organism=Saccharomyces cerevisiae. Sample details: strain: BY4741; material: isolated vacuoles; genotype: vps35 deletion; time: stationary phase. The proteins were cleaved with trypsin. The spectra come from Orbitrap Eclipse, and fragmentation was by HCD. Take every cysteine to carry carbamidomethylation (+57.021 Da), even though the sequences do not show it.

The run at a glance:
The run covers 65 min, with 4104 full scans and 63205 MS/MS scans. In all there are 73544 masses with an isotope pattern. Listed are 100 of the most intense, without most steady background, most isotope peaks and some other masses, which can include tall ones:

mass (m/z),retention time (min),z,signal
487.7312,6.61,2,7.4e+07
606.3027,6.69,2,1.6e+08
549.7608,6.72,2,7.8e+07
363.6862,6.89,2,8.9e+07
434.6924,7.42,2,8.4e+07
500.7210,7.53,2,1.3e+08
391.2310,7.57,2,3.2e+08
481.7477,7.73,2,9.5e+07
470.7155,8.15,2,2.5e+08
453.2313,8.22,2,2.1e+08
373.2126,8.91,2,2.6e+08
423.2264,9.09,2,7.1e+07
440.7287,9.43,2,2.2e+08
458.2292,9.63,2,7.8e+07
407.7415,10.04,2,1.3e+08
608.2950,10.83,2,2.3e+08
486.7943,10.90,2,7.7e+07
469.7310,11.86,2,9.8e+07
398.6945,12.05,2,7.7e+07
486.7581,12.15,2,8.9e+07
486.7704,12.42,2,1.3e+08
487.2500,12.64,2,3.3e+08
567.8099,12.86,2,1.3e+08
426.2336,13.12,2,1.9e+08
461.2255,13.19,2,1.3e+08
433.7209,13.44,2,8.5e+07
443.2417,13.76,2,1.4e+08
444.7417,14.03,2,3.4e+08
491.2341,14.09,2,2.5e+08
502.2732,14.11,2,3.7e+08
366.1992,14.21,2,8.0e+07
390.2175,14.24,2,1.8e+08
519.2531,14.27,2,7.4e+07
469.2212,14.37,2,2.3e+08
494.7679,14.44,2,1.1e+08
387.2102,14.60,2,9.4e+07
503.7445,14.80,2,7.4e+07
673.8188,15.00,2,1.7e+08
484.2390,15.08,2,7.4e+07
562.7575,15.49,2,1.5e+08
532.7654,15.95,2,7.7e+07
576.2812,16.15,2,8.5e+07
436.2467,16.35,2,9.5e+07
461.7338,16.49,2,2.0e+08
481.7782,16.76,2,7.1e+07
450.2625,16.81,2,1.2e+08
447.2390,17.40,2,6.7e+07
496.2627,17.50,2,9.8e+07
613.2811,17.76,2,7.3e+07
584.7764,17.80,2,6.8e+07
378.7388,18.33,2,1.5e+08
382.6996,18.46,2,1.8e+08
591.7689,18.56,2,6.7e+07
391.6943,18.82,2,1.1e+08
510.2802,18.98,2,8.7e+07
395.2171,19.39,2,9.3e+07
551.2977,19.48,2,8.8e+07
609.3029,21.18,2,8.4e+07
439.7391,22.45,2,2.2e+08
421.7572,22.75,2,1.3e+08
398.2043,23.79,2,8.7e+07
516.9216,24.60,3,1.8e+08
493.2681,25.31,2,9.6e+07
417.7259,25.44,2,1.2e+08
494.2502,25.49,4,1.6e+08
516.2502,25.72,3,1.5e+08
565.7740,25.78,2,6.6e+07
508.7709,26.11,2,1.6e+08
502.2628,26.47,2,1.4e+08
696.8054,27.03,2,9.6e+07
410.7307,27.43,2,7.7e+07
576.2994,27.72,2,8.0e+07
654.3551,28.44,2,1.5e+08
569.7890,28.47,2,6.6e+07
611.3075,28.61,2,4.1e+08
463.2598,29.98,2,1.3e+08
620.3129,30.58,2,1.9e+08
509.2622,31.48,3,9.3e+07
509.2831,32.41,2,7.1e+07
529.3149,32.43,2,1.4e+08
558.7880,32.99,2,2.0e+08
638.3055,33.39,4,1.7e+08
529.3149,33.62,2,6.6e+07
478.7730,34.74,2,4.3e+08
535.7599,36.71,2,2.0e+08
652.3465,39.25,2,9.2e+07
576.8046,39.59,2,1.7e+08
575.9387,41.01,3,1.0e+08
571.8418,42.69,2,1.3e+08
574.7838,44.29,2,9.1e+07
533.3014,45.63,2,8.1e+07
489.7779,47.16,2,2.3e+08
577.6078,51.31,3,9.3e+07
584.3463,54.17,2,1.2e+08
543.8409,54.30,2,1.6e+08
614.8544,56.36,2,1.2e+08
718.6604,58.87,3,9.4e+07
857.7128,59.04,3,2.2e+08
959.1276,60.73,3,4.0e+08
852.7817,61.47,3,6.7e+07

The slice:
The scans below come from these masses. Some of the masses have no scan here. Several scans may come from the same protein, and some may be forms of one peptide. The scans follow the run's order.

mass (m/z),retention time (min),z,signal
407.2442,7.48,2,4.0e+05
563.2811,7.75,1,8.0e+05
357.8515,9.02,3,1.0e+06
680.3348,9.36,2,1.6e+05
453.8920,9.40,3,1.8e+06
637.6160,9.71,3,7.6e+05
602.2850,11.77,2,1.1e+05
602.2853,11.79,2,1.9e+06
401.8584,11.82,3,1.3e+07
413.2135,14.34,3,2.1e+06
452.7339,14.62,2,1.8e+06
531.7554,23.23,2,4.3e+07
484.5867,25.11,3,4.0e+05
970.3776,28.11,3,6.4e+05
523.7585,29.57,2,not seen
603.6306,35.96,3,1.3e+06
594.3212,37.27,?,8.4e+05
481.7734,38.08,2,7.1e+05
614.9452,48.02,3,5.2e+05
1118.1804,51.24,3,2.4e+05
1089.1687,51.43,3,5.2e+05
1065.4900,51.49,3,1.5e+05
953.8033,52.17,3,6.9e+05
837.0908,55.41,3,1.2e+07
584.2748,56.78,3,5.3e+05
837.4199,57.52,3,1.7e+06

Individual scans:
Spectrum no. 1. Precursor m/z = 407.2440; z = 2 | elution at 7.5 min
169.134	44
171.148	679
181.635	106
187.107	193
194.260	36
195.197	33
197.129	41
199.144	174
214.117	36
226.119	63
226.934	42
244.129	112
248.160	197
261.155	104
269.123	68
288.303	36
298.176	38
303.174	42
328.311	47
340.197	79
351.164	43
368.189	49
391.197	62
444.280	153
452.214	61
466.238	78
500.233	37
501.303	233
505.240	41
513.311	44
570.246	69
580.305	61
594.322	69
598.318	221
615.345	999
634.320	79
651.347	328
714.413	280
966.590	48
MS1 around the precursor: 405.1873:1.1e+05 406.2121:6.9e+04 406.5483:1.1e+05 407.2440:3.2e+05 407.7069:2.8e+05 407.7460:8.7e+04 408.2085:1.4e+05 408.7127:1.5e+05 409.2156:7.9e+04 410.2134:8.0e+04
Labelled peaks: y(6) = 615.345, a(2) = 171.148, y(7) = 714.413, y(5) = 501.303, y(6)-NH3 = 598.318, y(2) = 248.160, b(2) = 199.144, y(4) = 444.280, internal-NGP = 269.123, internal-VNGP = 368.189, internal-PV-CO = 169.134, internal-PV = 197.129, internal-PVT = 298.176, internal-VN = 214.117
Best hit: VVNGPVTK (prob. 0.99)

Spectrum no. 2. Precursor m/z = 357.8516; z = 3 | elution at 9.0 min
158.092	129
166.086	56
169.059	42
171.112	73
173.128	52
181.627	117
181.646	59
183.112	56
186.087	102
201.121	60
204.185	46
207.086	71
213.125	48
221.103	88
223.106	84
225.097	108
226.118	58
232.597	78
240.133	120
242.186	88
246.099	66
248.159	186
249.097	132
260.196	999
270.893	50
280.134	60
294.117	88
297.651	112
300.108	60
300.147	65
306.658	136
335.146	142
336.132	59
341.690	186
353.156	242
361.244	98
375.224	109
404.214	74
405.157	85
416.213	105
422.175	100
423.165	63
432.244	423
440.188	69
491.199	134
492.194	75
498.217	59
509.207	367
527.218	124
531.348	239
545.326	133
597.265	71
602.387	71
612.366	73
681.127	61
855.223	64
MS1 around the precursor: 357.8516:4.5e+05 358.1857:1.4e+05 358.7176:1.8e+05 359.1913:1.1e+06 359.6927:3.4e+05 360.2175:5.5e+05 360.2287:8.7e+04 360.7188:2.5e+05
Labelled peaks: y(2) = 260.196, y(4) = 432.244, b(5)-H2O = 509.207, b(3) = 353.156, b(3)-H2O = 335.146, y(5) = 545.326, b(5) = 527.218, y(3) = 375.224, internal-HS = 225.097, b(4)-H2O = 422.175, y(2)-H2O = 242.186, internal-IG = 171.112, internal-HS-H2O = 207.086, b(4) = 440.188, b(4)-NH3 = 423.165, internal-SI = 201.121, b(3)-NH3 = 336.132, internal-SI-H2O = 183.112, internal-SI-CO = 173.128
Best hit: SQHSSIGDLK (prob. 0.99)

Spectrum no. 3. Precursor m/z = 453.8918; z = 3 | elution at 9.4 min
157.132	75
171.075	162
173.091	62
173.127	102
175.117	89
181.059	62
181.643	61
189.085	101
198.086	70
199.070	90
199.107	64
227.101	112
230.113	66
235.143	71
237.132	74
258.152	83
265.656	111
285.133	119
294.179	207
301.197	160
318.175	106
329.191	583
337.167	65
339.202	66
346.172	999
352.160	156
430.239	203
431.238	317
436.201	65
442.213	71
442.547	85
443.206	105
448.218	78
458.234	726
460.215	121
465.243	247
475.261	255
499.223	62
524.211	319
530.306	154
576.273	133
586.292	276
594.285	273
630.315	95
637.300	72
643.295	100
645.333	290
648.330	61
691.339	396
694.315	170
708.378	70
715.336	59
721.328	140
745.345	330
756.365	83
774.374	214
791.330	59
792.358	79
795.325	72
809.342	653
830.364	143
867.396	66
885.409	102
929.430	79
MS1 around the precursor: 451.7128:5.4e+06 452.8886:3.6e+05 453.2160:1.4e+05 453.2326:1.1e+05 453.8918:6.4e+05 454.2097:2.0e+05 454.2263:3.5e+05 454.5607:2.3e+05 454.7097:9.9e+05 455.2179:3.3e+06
Labelled peaks: b(4) = 458.234, b(3) = 329.191, y(3) = 431.238, y(5) = 645.333, b(5) = 586.292, y(6) = 774.374, y(2) = 294.179, a(4) = 430.239, a(3) = 301.197, internal-DVH = 352.160, y(4) = 530.306, b(7) = 830.364, b(5)-NH3^2 = 285.133, y(4)^2 = 265.656, y(7)-NH3^2 = 443.206, y(7)-NH3 = 885.409, y(6)-H2O = 756.365, b(2) = 258.152, b(8) = 929.430, precursor-NH3^3 = 448.218, b(6) = 715.336
Best hit: RTAEQEDVHFK (prob. 0.99)

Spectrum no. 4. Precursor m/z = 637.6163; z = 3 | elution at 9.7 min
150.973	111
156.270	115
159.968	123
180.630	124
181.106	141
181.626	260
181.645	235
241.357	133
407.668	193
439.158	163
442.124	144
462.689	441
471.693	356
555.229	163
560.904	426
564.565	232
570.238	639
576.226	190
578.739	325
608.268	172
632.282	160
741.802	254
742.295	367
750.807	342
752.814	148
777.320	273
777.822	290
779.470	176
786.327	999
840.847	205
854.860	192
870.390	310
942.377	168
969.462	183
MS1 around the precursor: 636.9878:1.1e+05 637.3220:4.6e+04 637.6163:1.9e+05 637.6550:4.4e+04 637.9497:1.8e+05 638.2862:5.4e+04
Labelled peaks: b(14)^2 = 786.327, b(10)-NH3^2 = 570.238, b(8)-H2O^2 = 462.689, b(13)-NH3^2 = 742.295, b(8)^2 = 471.693, b(13)^2 = 750.807, b(10)^2 = 578.739, y(8) = 870.390, b(14)-NH3^2 = 777.822, b(14)-H2O^2 = 777.320, b(13)-H2O^2 = 741.802, b(7)^2 = 407.668, b(15)^2 = 854.860, b(5) = 576.226, y(9) = 969.462, b(8) = 942.377, b(4) = 439.158
Best hit: GEDHHHTQVDQSEAHIA (prob. 0.99)

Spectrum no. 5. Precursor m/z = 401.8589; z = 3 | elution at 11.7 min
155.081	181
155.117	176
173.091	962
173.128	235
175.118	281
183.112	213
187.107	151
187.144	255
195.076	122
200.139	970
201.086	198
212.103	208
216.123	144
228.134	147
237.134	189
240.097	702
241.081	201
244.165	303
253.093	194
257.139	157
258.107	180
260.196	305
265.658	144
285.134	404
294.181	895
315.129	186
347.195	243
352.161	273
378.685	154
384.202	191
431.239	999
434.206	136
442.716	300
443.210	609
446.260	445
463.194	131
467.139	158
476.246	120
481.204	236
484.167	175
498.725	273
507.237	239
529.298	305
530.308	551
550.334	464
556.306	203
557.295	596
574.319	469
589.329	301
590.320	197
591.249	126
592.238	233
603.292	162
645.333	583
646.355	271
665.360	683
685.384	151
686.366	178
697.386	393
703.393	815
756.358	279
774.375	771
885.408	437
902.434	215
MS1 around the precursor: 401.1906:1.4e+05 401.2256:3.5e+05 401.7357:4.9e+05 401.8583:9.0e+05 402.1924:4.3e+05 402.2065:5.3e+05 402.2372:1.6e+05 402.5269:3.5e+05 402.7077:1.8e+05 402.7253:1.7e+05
Compared with scan 3, the neutral mass is about 156.10 Da lighter. The peaks in common include scan 3's y(2), y(3), y(4), y(4)^2, y(5) and y(6). Shifted by that mass: scan 3's b(3) to 173.091 (b(2) here).
Labelled peaks: y(3) = 431.239, b(2) = 173.091, y(2) = 294.181, y(6) = 774.375, y(7)-NH3^2 = 443.210, y(5) = 645.333, y(4) = 530.308, y(7)-NH3 = 885.408, y(7)-H2O^2 = 442.716, internal-DVH = 352.161, y(8)-H2O^2 = 507.237, internal-EDVH = 481.204, y(7) = 902.434, internal-VHF = 384.202, b(2)-H2O = 155.081, y(6)-H2O^2 = 378.685, y(4)^2 = 265.658, y(3)^2 = 216.123
Best hit: TAEQEDVHFK (prob. 0.99)

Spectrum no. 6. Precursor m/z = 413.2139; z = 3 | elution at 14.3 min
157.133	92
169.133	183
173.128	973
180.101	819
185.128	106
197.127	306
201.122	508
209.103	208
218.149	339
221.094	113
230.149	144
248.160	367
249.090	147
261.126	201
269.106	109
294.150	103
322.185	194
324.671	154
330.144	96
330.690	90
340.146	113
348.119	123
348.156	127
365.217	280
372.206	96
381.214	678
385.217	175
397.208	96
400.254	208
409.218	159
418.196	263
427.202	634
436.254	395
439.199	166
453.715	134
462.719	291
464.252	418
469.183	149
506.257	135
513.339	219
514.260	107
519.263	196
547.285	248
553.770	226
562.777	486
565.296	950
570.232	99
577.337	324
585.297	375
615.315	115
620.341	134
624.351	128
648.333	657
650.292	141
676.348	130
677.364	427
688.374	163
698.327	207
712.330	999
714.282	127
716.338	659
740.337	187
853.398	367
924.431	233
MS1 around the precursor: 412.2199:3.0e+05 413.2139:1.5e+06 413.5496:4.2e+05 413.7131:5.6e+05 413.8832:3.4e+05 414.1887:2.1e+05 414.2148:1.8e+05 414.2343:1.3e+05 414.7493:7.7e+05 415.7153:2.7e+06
Labelled peaks: a(2) = 173.128, y(6) = 716.338, y(7)^2 = 427.202, b(2) = 201.122, y(10)^2 = 562.777, y(5) = 585.297, y(7) = 853.398, y(2) = 248.160, y(8)^2 = 462.719, y(7)-H2O^2 = 418.196, y(8) = 924.431, y(10)-H2O^2 = 553.770, y(6)-H2O = 698.327, y(9)^2 = 519.263, internal-LAH = 322.185, y(3) = 385.217, internal-SLAH = 409.218, internal-HMAE = 469.183, y(2)-H2O = 230.149, y(8)-H2O^2 = 453.715, y(4) = 514.260
Best hit: LSLAHMAEHTK (prob. 0.99)

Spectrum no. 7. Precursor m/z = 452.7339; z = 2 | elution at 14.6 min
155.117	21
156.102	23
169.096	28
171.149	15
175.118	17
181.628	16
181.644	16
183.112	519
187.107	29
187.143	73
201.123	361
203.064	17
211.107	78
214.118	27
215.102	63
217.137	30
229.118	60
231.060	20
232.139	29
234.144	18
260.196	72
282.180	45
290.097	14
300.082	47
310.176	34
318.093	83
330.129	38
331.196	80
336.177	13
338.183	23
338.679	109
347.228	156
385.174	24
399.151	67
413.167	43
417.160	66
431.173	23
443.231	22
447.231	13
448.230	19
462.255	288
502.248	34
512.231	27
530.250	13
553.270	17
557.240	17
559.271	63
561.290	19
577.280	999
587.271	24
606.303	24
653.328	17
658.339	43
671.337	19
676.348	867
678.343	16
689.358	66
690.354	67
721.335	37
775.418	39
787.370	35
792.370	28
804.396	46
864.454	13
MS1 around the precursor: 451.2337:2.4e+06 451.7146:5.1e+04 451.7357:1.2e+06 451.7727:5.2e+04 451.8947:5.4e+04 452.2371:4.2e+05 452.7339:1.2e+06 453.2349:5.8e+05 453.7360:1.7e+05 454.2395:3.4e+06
Labelled peaks: y(5) = 577.280, y(6) = 676.348, a(2) = 201.123, y(4) = 462.255, y(3) = 347.228, y(6)^2 = 338.679, internal-DDS = 318.093, b(2)-H2O = 211.107, y(2) = 260.196, internal-VDDS = 417.160, internal-VD = 215.102, y(5)-H2O = 559.271, b(2) = 229.118, internal-DDS-H2O = 300.082, y(6)-H2O = 658.339, y(7) = 775.418, internal-VDD = 330.129, b(3)-H2O = 310.176, internal-VD-CO = 187.107, internal-DDSI = 431.173, internal-DD = 231.060, internal-DS = 203.064
Best hit: EVVDDSIK (prob. 0.99)

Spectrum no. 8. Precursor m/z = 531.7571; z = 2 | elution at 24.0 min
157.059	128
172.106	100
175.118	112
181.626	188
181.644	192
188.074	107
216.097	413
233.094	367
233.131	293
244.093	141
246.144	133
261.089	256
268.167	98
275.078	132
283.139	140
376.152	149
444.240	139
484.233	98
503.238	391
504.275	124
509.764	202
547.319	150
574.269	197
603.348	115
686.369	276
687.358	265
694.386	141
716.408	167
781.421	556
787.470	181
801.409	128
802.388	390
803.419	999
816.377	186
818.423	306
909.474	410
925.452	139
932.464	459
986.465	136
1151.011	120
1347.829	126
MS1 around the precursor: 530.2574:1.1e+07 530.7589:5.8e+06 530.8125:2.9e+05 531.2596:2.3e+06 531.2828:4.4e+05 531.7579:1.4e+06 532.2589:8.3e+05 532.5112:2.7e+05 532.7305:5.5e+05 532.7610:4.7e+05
Labelled peaks: y(4) = 503.238, y(7) = 802.388, a(2) = 233.131, y(6) = 687.358, y(5) = 574.269, b(3) = 376.152, y(1) = 175.118
Best hit: M(+15.99)IDLAPACR (prob. 0.99)

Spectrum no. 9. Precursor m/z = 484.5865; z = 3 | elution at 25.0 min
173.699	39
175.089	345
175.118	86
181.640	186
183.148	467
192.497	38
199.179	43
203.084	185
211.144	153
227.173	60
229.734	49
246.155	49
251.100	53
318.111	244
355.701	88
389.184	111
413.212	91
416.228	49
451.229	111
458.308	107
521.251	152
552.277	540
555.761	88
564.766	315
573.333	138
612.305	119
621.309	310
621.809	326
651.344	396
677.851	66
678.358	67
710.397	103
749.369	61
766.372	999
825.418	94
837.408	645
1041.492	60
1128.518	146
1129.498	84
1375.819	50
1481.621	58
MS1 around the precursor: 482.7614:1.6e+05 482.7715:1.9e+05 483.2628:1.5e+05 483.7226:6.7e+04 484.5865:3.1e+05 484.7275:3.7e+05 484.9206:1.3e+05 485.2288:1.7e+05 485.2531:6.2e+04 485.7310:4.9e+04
Labelled peaks: a(2) = 183.148, y(11)^2 13C = 621.809, y(10)^2 = 564.766, y(11)^2 = 621.309, b(2) = 211.144, y(9)^2 = 521.251, y(10) = 1128.518, y(5) = 573.333, y(11)-H2O^2 = 612.305, y(4) = 458.308, y(6) = 710.397, y(7) = 825.418, y(7)^2 = 413.212, y(10)-H2O^2 = 555.761, y(6)^2 = 355.701, y(1) = 175.118, y(12)^2 13C = 678.358, y(12)^2 = 677.851, y(9) = 1041.492, y(2) = 246.155
Best hit: PILSSEDHDVIAR (prob. 0.99)

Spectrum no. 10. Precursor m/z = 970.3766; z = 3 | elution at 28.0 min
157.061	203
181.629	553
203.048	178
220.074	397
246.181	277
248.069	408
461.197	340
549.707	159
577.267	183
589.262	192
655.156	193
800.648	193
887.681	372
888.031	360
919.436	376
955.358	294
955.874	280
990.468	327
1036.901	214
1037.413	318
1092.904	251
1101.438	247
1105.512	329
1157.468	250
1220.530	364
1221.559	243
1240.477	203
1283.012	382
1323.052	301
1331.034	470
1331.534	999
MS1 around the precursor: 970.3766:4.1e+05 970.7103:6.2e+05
Labelled peaks: y(23)^2 13C = 1331.534, y(23)^2 = 1331.034, b(2) = 248.069, a(2) = 220.074, y(8) = 919.436, y(11) = 1220.530, y(10) = 1105.512, y(9) = 990.468, y(17)^2 = 955.358, y(2) = 246.181, y(18)^2 = 1036.901, internal-PSFEQ = 589.262
Best hit: CSPSFEQYDNDDTEDDAGEDKDEVK isolated at M+1 (prob. 0.90)

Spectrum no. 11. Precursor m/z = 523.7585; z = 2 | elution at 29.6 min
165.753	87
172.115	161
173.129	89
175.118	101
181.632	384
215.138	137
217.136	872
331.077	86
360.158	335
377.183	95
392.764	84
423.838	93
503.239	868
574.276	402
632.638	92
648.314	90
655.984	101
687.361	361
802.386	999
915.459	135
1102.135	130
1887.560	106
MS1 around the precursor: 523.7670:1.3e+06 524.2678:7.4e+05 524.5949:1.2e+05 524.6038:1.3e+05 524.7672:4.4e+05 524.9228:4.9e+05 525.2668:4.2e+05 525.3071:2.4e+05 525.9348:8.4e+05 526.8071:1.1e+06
Against scan 8, the neutral mass is about 16.00 Da lighter. Recurring here: that scan's y(1), y(4), y(5), y(6) and y(7). Shifted by that mass: scan 8's b(3) to 360.158.
Labelled peaks: y(7) = 802.386, a(2) = 217.136, y(4) = 503.239, y(5) = 574.276, y(6) = 687.361, b(3) = 360.158, y(1) = 175.118
Best hit: MIDLAPACR (prob. 0.99)

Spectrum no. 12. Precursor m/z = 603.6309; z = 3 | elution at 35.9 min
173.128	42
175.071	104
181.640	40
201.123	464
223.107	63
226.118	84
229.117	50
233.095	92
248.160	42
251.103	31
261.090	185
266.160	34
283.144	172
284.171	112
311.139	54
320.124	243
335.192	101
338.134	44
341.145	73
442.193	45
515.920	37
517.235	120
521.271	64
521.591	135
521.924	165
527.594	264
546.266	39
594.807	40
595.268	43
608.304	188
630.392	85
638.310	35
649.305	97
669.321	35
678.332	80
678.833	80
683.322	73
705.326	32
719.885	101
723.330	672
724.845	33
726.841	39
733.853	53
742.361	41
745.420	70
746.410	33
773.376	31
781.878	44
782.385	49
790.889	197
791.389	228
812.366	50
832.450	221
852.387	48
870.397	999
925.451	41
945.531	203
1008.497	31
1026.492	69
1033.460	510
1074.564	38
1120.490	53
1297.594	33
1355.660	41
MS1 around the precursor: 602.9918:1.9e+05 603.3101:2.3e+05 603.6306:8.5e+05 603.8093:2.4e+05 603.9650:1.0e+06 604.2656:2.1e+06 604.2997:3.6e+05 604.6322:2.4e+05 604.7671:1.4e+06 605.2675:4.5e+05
Labelled peaks: a(2) = 201.123, y(13)^3 = 527.594, y(13)^2 13C = 791.389, y(13)^2 = 790.889, y(2) = 284.171, y(11)^2 13C = 678.833, y(11)^2 = 678.332, y(5) = 683.322, y(8) = 1026.492, y(12)-NH3^2 = 733.853, b(2) = 229.117, y(6) = 812.366, y(13)-H2O^2 13C = 782.385, y(13)-H2O^2 = 781.878, y(11) = 1355.660, y(7) = 925.451, y(12)^2 = 742.361, y(4) = 546.266, y(11)-H2O^2 = 669.321, y(2)-H2O = 266.160, y(8)-H2O = 1008.497
Best hit: DIPQDTLTIEHFDHK (prob. 0.99)

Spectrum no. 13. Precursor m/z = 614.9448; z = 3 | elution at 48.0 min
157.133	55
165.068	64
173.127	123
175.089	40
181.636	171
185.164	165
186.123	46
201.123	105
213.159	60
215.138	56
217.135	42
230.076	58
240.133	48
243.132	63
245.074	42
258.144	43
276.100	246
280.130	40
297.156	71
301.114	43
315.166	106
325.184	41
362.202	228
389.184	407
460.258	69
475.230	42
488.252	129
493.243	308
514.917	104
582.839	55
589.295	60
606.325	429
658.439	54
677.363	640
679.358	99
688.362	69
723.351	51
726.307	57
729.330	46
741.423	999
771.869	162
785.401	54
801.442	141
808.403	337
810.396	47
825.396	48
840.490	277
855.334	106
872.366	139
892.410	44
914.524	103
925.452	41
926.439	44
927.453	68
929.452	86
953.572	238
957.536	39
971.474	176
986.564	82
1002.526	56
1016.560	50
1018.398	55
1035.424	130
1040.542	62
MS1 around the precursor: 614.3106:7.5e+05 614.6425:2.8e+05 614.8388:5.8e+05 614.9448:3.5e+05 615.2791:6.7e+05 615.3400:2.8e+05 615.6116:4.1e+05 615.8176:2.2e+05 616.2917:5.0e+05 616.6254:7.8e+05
Labelled peaks: y(6) = 677.363, y(5) = 606.325, y(7) = 808.403, y(4) = 493.243, y(3) = 362.202, y(8) = 971.474, a(2) = 185.164, b(8) = 872.366, b(9) = 1035.424, b(8)-NH3 = 855.334, y(5)-NH3 = 589.295, b(2) = 213.159, b(9)-NH3 = 1018.398, y(2)-NH3 = 258.144, internal-DNA = 301.114, y(4)-H2O = 475.230
Best hit: VIDNADDEYMALMSQK (prob. 0.90)
Likely interfering peptide: NSLIIVDELGR, charge 2, m/z 614.84; its peaks: b(3) = 315.166, y(6) = 688.362, y(7) = 801.442, y(8) = 914.524

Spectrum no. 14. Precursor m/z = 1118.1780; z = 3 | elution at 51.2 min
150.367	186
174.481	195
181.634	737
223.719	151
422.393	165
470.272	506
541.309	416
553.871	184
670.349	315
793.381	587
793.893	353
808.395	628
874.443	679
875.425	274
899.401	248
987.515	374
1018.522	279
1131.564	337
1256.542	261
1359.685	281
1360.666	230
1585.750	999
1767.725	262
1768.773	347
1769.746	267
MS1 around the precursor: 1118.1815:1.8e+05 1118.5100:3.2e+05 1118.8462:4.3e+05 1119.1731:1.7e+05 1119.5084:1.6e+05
Labelled peaks: y(15) = 1585.750, y(8) = 874.443, b(8) = 808.395, y(15)^2 = 793.381, y(4) = 470.272, y(5) = 541.309, y(9) = 987.515, y(11) = 1131.564, y(6) = 670.349, y(13) = 1359.685, b(10) = 1018.522
Best hit: SANGDLHLPISNEQCMPENNGSLGFEAPTPR (prob. 0.90)

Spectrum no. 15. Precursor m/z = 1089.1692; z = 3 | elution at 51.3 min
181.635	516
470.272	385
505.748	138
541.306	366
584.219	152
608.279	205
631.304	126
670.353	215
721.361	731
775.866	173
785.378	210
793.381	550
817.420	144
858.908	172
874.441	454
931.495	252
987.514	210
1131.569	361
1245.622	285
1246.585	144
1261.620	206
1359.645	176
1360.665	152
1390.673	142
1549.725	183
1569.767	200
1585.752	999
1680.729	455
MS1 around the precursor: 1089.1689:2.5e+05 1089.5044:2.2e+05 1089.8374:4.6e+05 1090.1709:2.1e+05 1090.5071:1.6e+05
Compared with scan 14, this peptide measures about 87.03 Da lighter. Recurring here: scan 14's y(4), y(5), y(6), y(8), y(9), y(11), y(15) and y(15)^2. Shifted by that mass: that scan's b(8) to 721.361 (b(7) here), b(10) to 931.495 (b(9) here).
Labelled peaks: y(15) = 1585.752, b(7) = 721.361, y(15)^2 = 793.381, b(15) = 1680.729, y(8) = 874.441, y(4) = 470.272, y(5) = 541.306, y(11) = 1131.569, y(12) = 1245.622, b(9) = 931.495, y(6) = 670.353, y(9) = 987.514, b(12) = 1261.620, b(6) = 608.279, b(14) = 1549.725, y(13) = 1359.645, y(16)^2 = 858.908, y(7) = 817.420, b(12)^2 = 631.304
Best hit: ANGDLHLPISNEQCMPENNGSLGFEAPTPR (prob. 0.99)

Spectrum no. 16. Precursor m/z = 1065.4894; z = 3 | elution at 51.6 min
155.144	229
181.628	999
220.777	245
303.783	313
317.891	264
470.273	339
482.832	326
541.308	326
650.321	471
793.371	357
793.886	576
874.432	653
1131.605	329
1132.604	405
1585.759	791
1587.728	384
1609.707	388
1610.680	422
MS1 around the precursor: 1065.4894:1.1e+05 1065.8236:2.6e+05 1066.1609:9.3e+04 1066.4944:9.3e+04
Relative to scan 15, the neutral mass is about 71.04 Da lighter. Recurring here: that scan's y(4), y(5), y(8), y(15) and y(15)^2. Shifted by that mass: that scan's b(7) to 650.321 (b(6) here), b(15) to 1609.707 (b(14) here).
Labelled peaks: y(15) = 1585.759, y(8) = 874.432, b(6) = 650.321, b(14) = 1609.707, y(15)^2 = 793.371, y(4) = 470.273, y(5) = 541.308
Best hit: NGDLHLPISNEQCMPENNGSLGFEAPTPR (prob. 0.60)

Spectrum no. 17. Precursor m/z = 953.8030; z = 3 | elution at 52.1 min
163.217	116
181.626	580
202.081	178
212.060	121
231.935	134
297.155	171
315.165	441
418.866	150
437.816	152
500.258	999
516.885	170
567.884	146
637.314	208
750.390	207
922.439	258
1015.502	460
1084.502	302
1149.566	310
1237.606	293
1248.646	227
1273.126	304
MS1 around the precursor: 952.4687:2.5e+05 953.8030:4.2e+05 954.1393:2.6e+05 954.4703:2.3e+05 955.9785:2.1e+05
Labelled peaks: y(4) = 500.258, y(18)^2 = 1015.502, b(3) = 315.165, y(10) = 1149.566, y(8) = 922.439, y(11) = 1248.646, y(5) = 637.314, y(6) = 750.390, b(2) = 202.081, b(3)-H2O = 297.155
Best hit: NSIASGADLPIENDNVVNLGDLHPNNR isolated at M+1 (prob. 0.90)

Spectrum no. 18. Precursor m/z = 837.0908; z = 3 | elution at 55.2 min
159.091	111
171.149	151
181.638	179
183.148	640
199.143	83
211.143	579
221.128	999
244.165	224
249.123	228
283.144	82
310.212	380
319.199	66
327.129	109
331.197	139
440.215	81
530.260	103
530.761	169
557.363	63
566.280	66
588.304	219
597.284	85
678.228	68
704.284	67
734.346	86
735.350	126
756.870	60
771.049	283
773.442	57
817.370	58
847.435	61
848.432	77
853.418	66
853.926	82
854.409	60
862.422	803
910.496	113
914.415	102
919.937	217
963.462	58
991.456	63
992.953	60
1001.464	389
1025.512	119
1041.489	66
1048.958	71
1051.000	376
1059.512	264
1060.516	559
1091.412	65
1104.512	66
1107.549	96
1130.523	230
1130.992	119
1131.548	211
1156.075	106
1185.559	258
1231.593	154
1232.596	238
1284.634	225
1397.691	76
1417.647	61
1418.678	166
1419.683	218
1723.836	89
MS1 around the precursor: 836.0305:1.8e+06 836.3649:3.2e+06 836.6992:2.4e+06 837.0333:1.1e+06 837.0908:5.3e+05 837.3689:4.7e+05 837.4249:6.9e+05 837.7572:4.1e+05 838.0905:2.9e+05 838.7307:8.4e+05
Labelled peaks: y(15)^2 = 862.422, y(17)^2 = 1001.464, internal-VPI = 310.212, y(18)^2 = 1051.000, y(20)^3 = 771.049, y(10) = 1185.559, y(11) = 1284.634, y(2) = 244.165, internal-PIVYD = 588.304, y(16)^2 = 919.937, a(2) = 171.149, y(3) = 331.197, y(9) = 1025.512, y(8) = 910.496, internal-DPN = 327.129, y(20)^2 = 1156.075, y(19)^2 = 1107.549, y(15) = 1723.836, b(2) = 199.143, y(15)-H2O^2 13C = 853.926, internal-PNDI = 440.215, y(12) = 1397.691, y(15)-H2O^2 = 853.418, y(5) = 557.363, y(17)-NH3^2 = 992.953, y(13)^2 = 756.870, y(7) = 773.442
Best hit: VVPIVYDPNDIVCDHSEILSPK (prob. 0.99)
Likely interfering peptide: TFYDGDDQFWTAPDIHYDATK, charge 3, m/z 836.03; its peaks: b(2) = 249.123, y(3) = 319.199, y(5) = 597.284, y(6) = 734.346, y(7) = 847.435, y(9) = 1059.512, y(11) = 1231.593

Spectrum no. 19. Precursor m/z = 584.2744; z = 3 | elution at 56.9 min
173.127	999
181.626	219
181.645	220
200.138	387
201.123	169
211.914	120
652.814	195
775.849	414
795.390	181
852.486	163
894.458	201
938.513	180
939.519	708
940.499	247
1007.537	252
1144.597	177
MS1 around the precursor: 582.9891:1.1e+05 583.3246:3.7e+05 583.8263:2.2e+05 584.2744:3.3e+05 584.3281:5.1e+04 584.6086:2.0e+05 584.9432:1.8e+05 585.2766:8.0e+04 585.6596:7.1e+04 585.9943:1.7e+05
Labelled peaks: a(2) = 173.127, y(13)^2 = 775.849, y(9) = 1007.537, y(8) = 894.458, y(11)^2 = 652.814, y(7) = 795.390, y(10) = 1144.597, b(2) = 201.123
Best hit: SIDMCHLVEDGLSFK (prob. 0.90)

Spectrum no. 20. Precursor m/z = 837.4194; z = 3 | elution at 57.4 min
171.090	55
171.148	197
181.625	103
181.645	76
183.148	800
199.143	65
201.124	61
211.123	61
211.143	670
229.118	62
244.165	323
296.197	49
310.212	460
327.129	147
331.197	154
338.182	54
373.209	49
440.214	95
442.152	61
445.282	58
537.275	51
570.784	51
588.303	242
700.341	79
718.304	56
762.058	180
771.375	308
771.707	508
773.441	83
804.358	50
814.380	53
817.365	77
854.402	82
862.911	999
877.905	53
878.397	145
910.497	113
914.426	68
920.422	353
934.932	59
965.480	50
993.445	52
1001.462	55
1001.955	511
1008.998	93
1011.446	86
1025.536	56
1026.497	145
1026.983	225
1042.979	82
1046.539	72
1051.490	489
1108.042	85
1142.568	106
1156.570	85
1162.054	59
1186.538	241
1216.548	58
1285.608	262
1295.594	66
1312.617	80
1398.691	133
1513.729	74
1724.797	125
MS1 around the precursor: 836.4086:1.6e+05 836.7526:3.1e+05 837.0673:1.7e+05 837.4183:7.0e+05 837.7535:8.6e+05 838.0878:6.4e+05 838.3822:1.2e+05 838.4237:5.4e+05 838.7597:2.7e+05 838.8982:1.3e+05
Labelled peaks: no ion series assigned
Best hit: no reliable match

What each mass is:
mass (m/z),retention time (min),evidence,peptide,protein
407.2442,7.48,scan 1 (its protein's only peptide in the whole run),VVNGPVTK,DAM1 (rests on one peptide)
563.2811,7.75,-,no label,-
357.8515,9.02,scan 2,SQHSSIGDLK,NPR1
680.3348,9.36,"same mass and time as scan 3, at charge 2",RTAEQEDVHFK,YVC1
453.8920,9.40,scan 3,RTAEQEDVHFK,YVC1
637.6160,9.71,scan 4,GEDHHHTQVDQSEAHIA,NPR1
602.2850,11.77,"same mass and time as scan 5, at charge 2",TAEQEDVHFK,YVC1
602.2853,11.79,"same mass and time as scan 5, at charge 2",TAEQEDVHFK,YVC1
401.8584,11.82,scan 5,TAEQEDVHFK,YVC1
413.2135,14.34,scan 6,LSLAHMAEHTK,YDR415C
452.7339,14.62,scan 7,EVVDDSIK,YDR415C
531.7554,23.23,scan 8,M(+15.99)IDLAPACR,NPR1
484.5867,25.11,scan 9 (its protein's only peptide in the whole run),PILSSEDHDVIAR,MSS116 (rests on one peptide)
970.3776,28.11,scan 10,CSPSFEQYDNDDTEDDAGEDKDEVK isolated at M+1,YVC1
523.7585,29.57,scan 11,MIDLAPACR,NPR1
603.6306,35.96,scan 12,DIPQDTLTIEHFDHK,YDR415C
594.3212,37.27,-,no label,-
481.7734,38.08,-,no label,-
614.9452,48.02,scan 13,VIDNADDEYMALMSQK,YVC1
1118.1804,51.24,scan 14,SANGDLHLPISNEQCMPENNGSLGFEAPTPR,YVC1
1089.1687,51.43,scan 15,ANGDLHLPISNEQCMPENNGSLGFEAPTPR,YVC1
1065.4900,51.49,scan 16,NGDLHLPISNEQCMPENNGSLGFEAPTPR (uncertain),"YVC1, if the peptide is right"
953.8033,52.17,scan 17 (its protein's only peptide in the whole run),NSIASGADLPIENDNVVNLGDLHPNNR isolated at M+1,DAM1 (rests on one peptide)
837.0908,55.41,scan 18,VVPIVYDPNDIVCDHSEILSPK,YVC1
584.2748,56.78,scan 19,SIDMCHLVEDGLSFK,NPR1
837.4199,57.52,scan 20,no label,-

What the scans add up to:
- Scans 1 and 17: 2 peptides of DASH complex subunit DAM1 (DAM1, P53267). These scans cover residues 264-290 and 300-307 of its 343 residues.
- Scans 2, 4, 8, 11 and 19: 4 peptides of Nitrogen permease reactivator protein (NPR1, P22211). These scans cover residues 353-362, 722-730, 744-758 and 762-778 of its 790 residues.
- Scans 3, 5, 10, 13, 14, 15 and 18: 7 peptides of Calcium channel YVC1 (YVC1, Q12324). These scans cover residues 3-33, 49-70, 465-480, 602-612 and 624-648 of its 675 residues. Scan 16 may belong here too.
- Scans 6, 7 and 12: 3 peptides of Probable aminopeptidase YDR415C (YDR415C, Q04033). These scans cover residues 86-93, 137-151 and 349-359 of its 374 residues.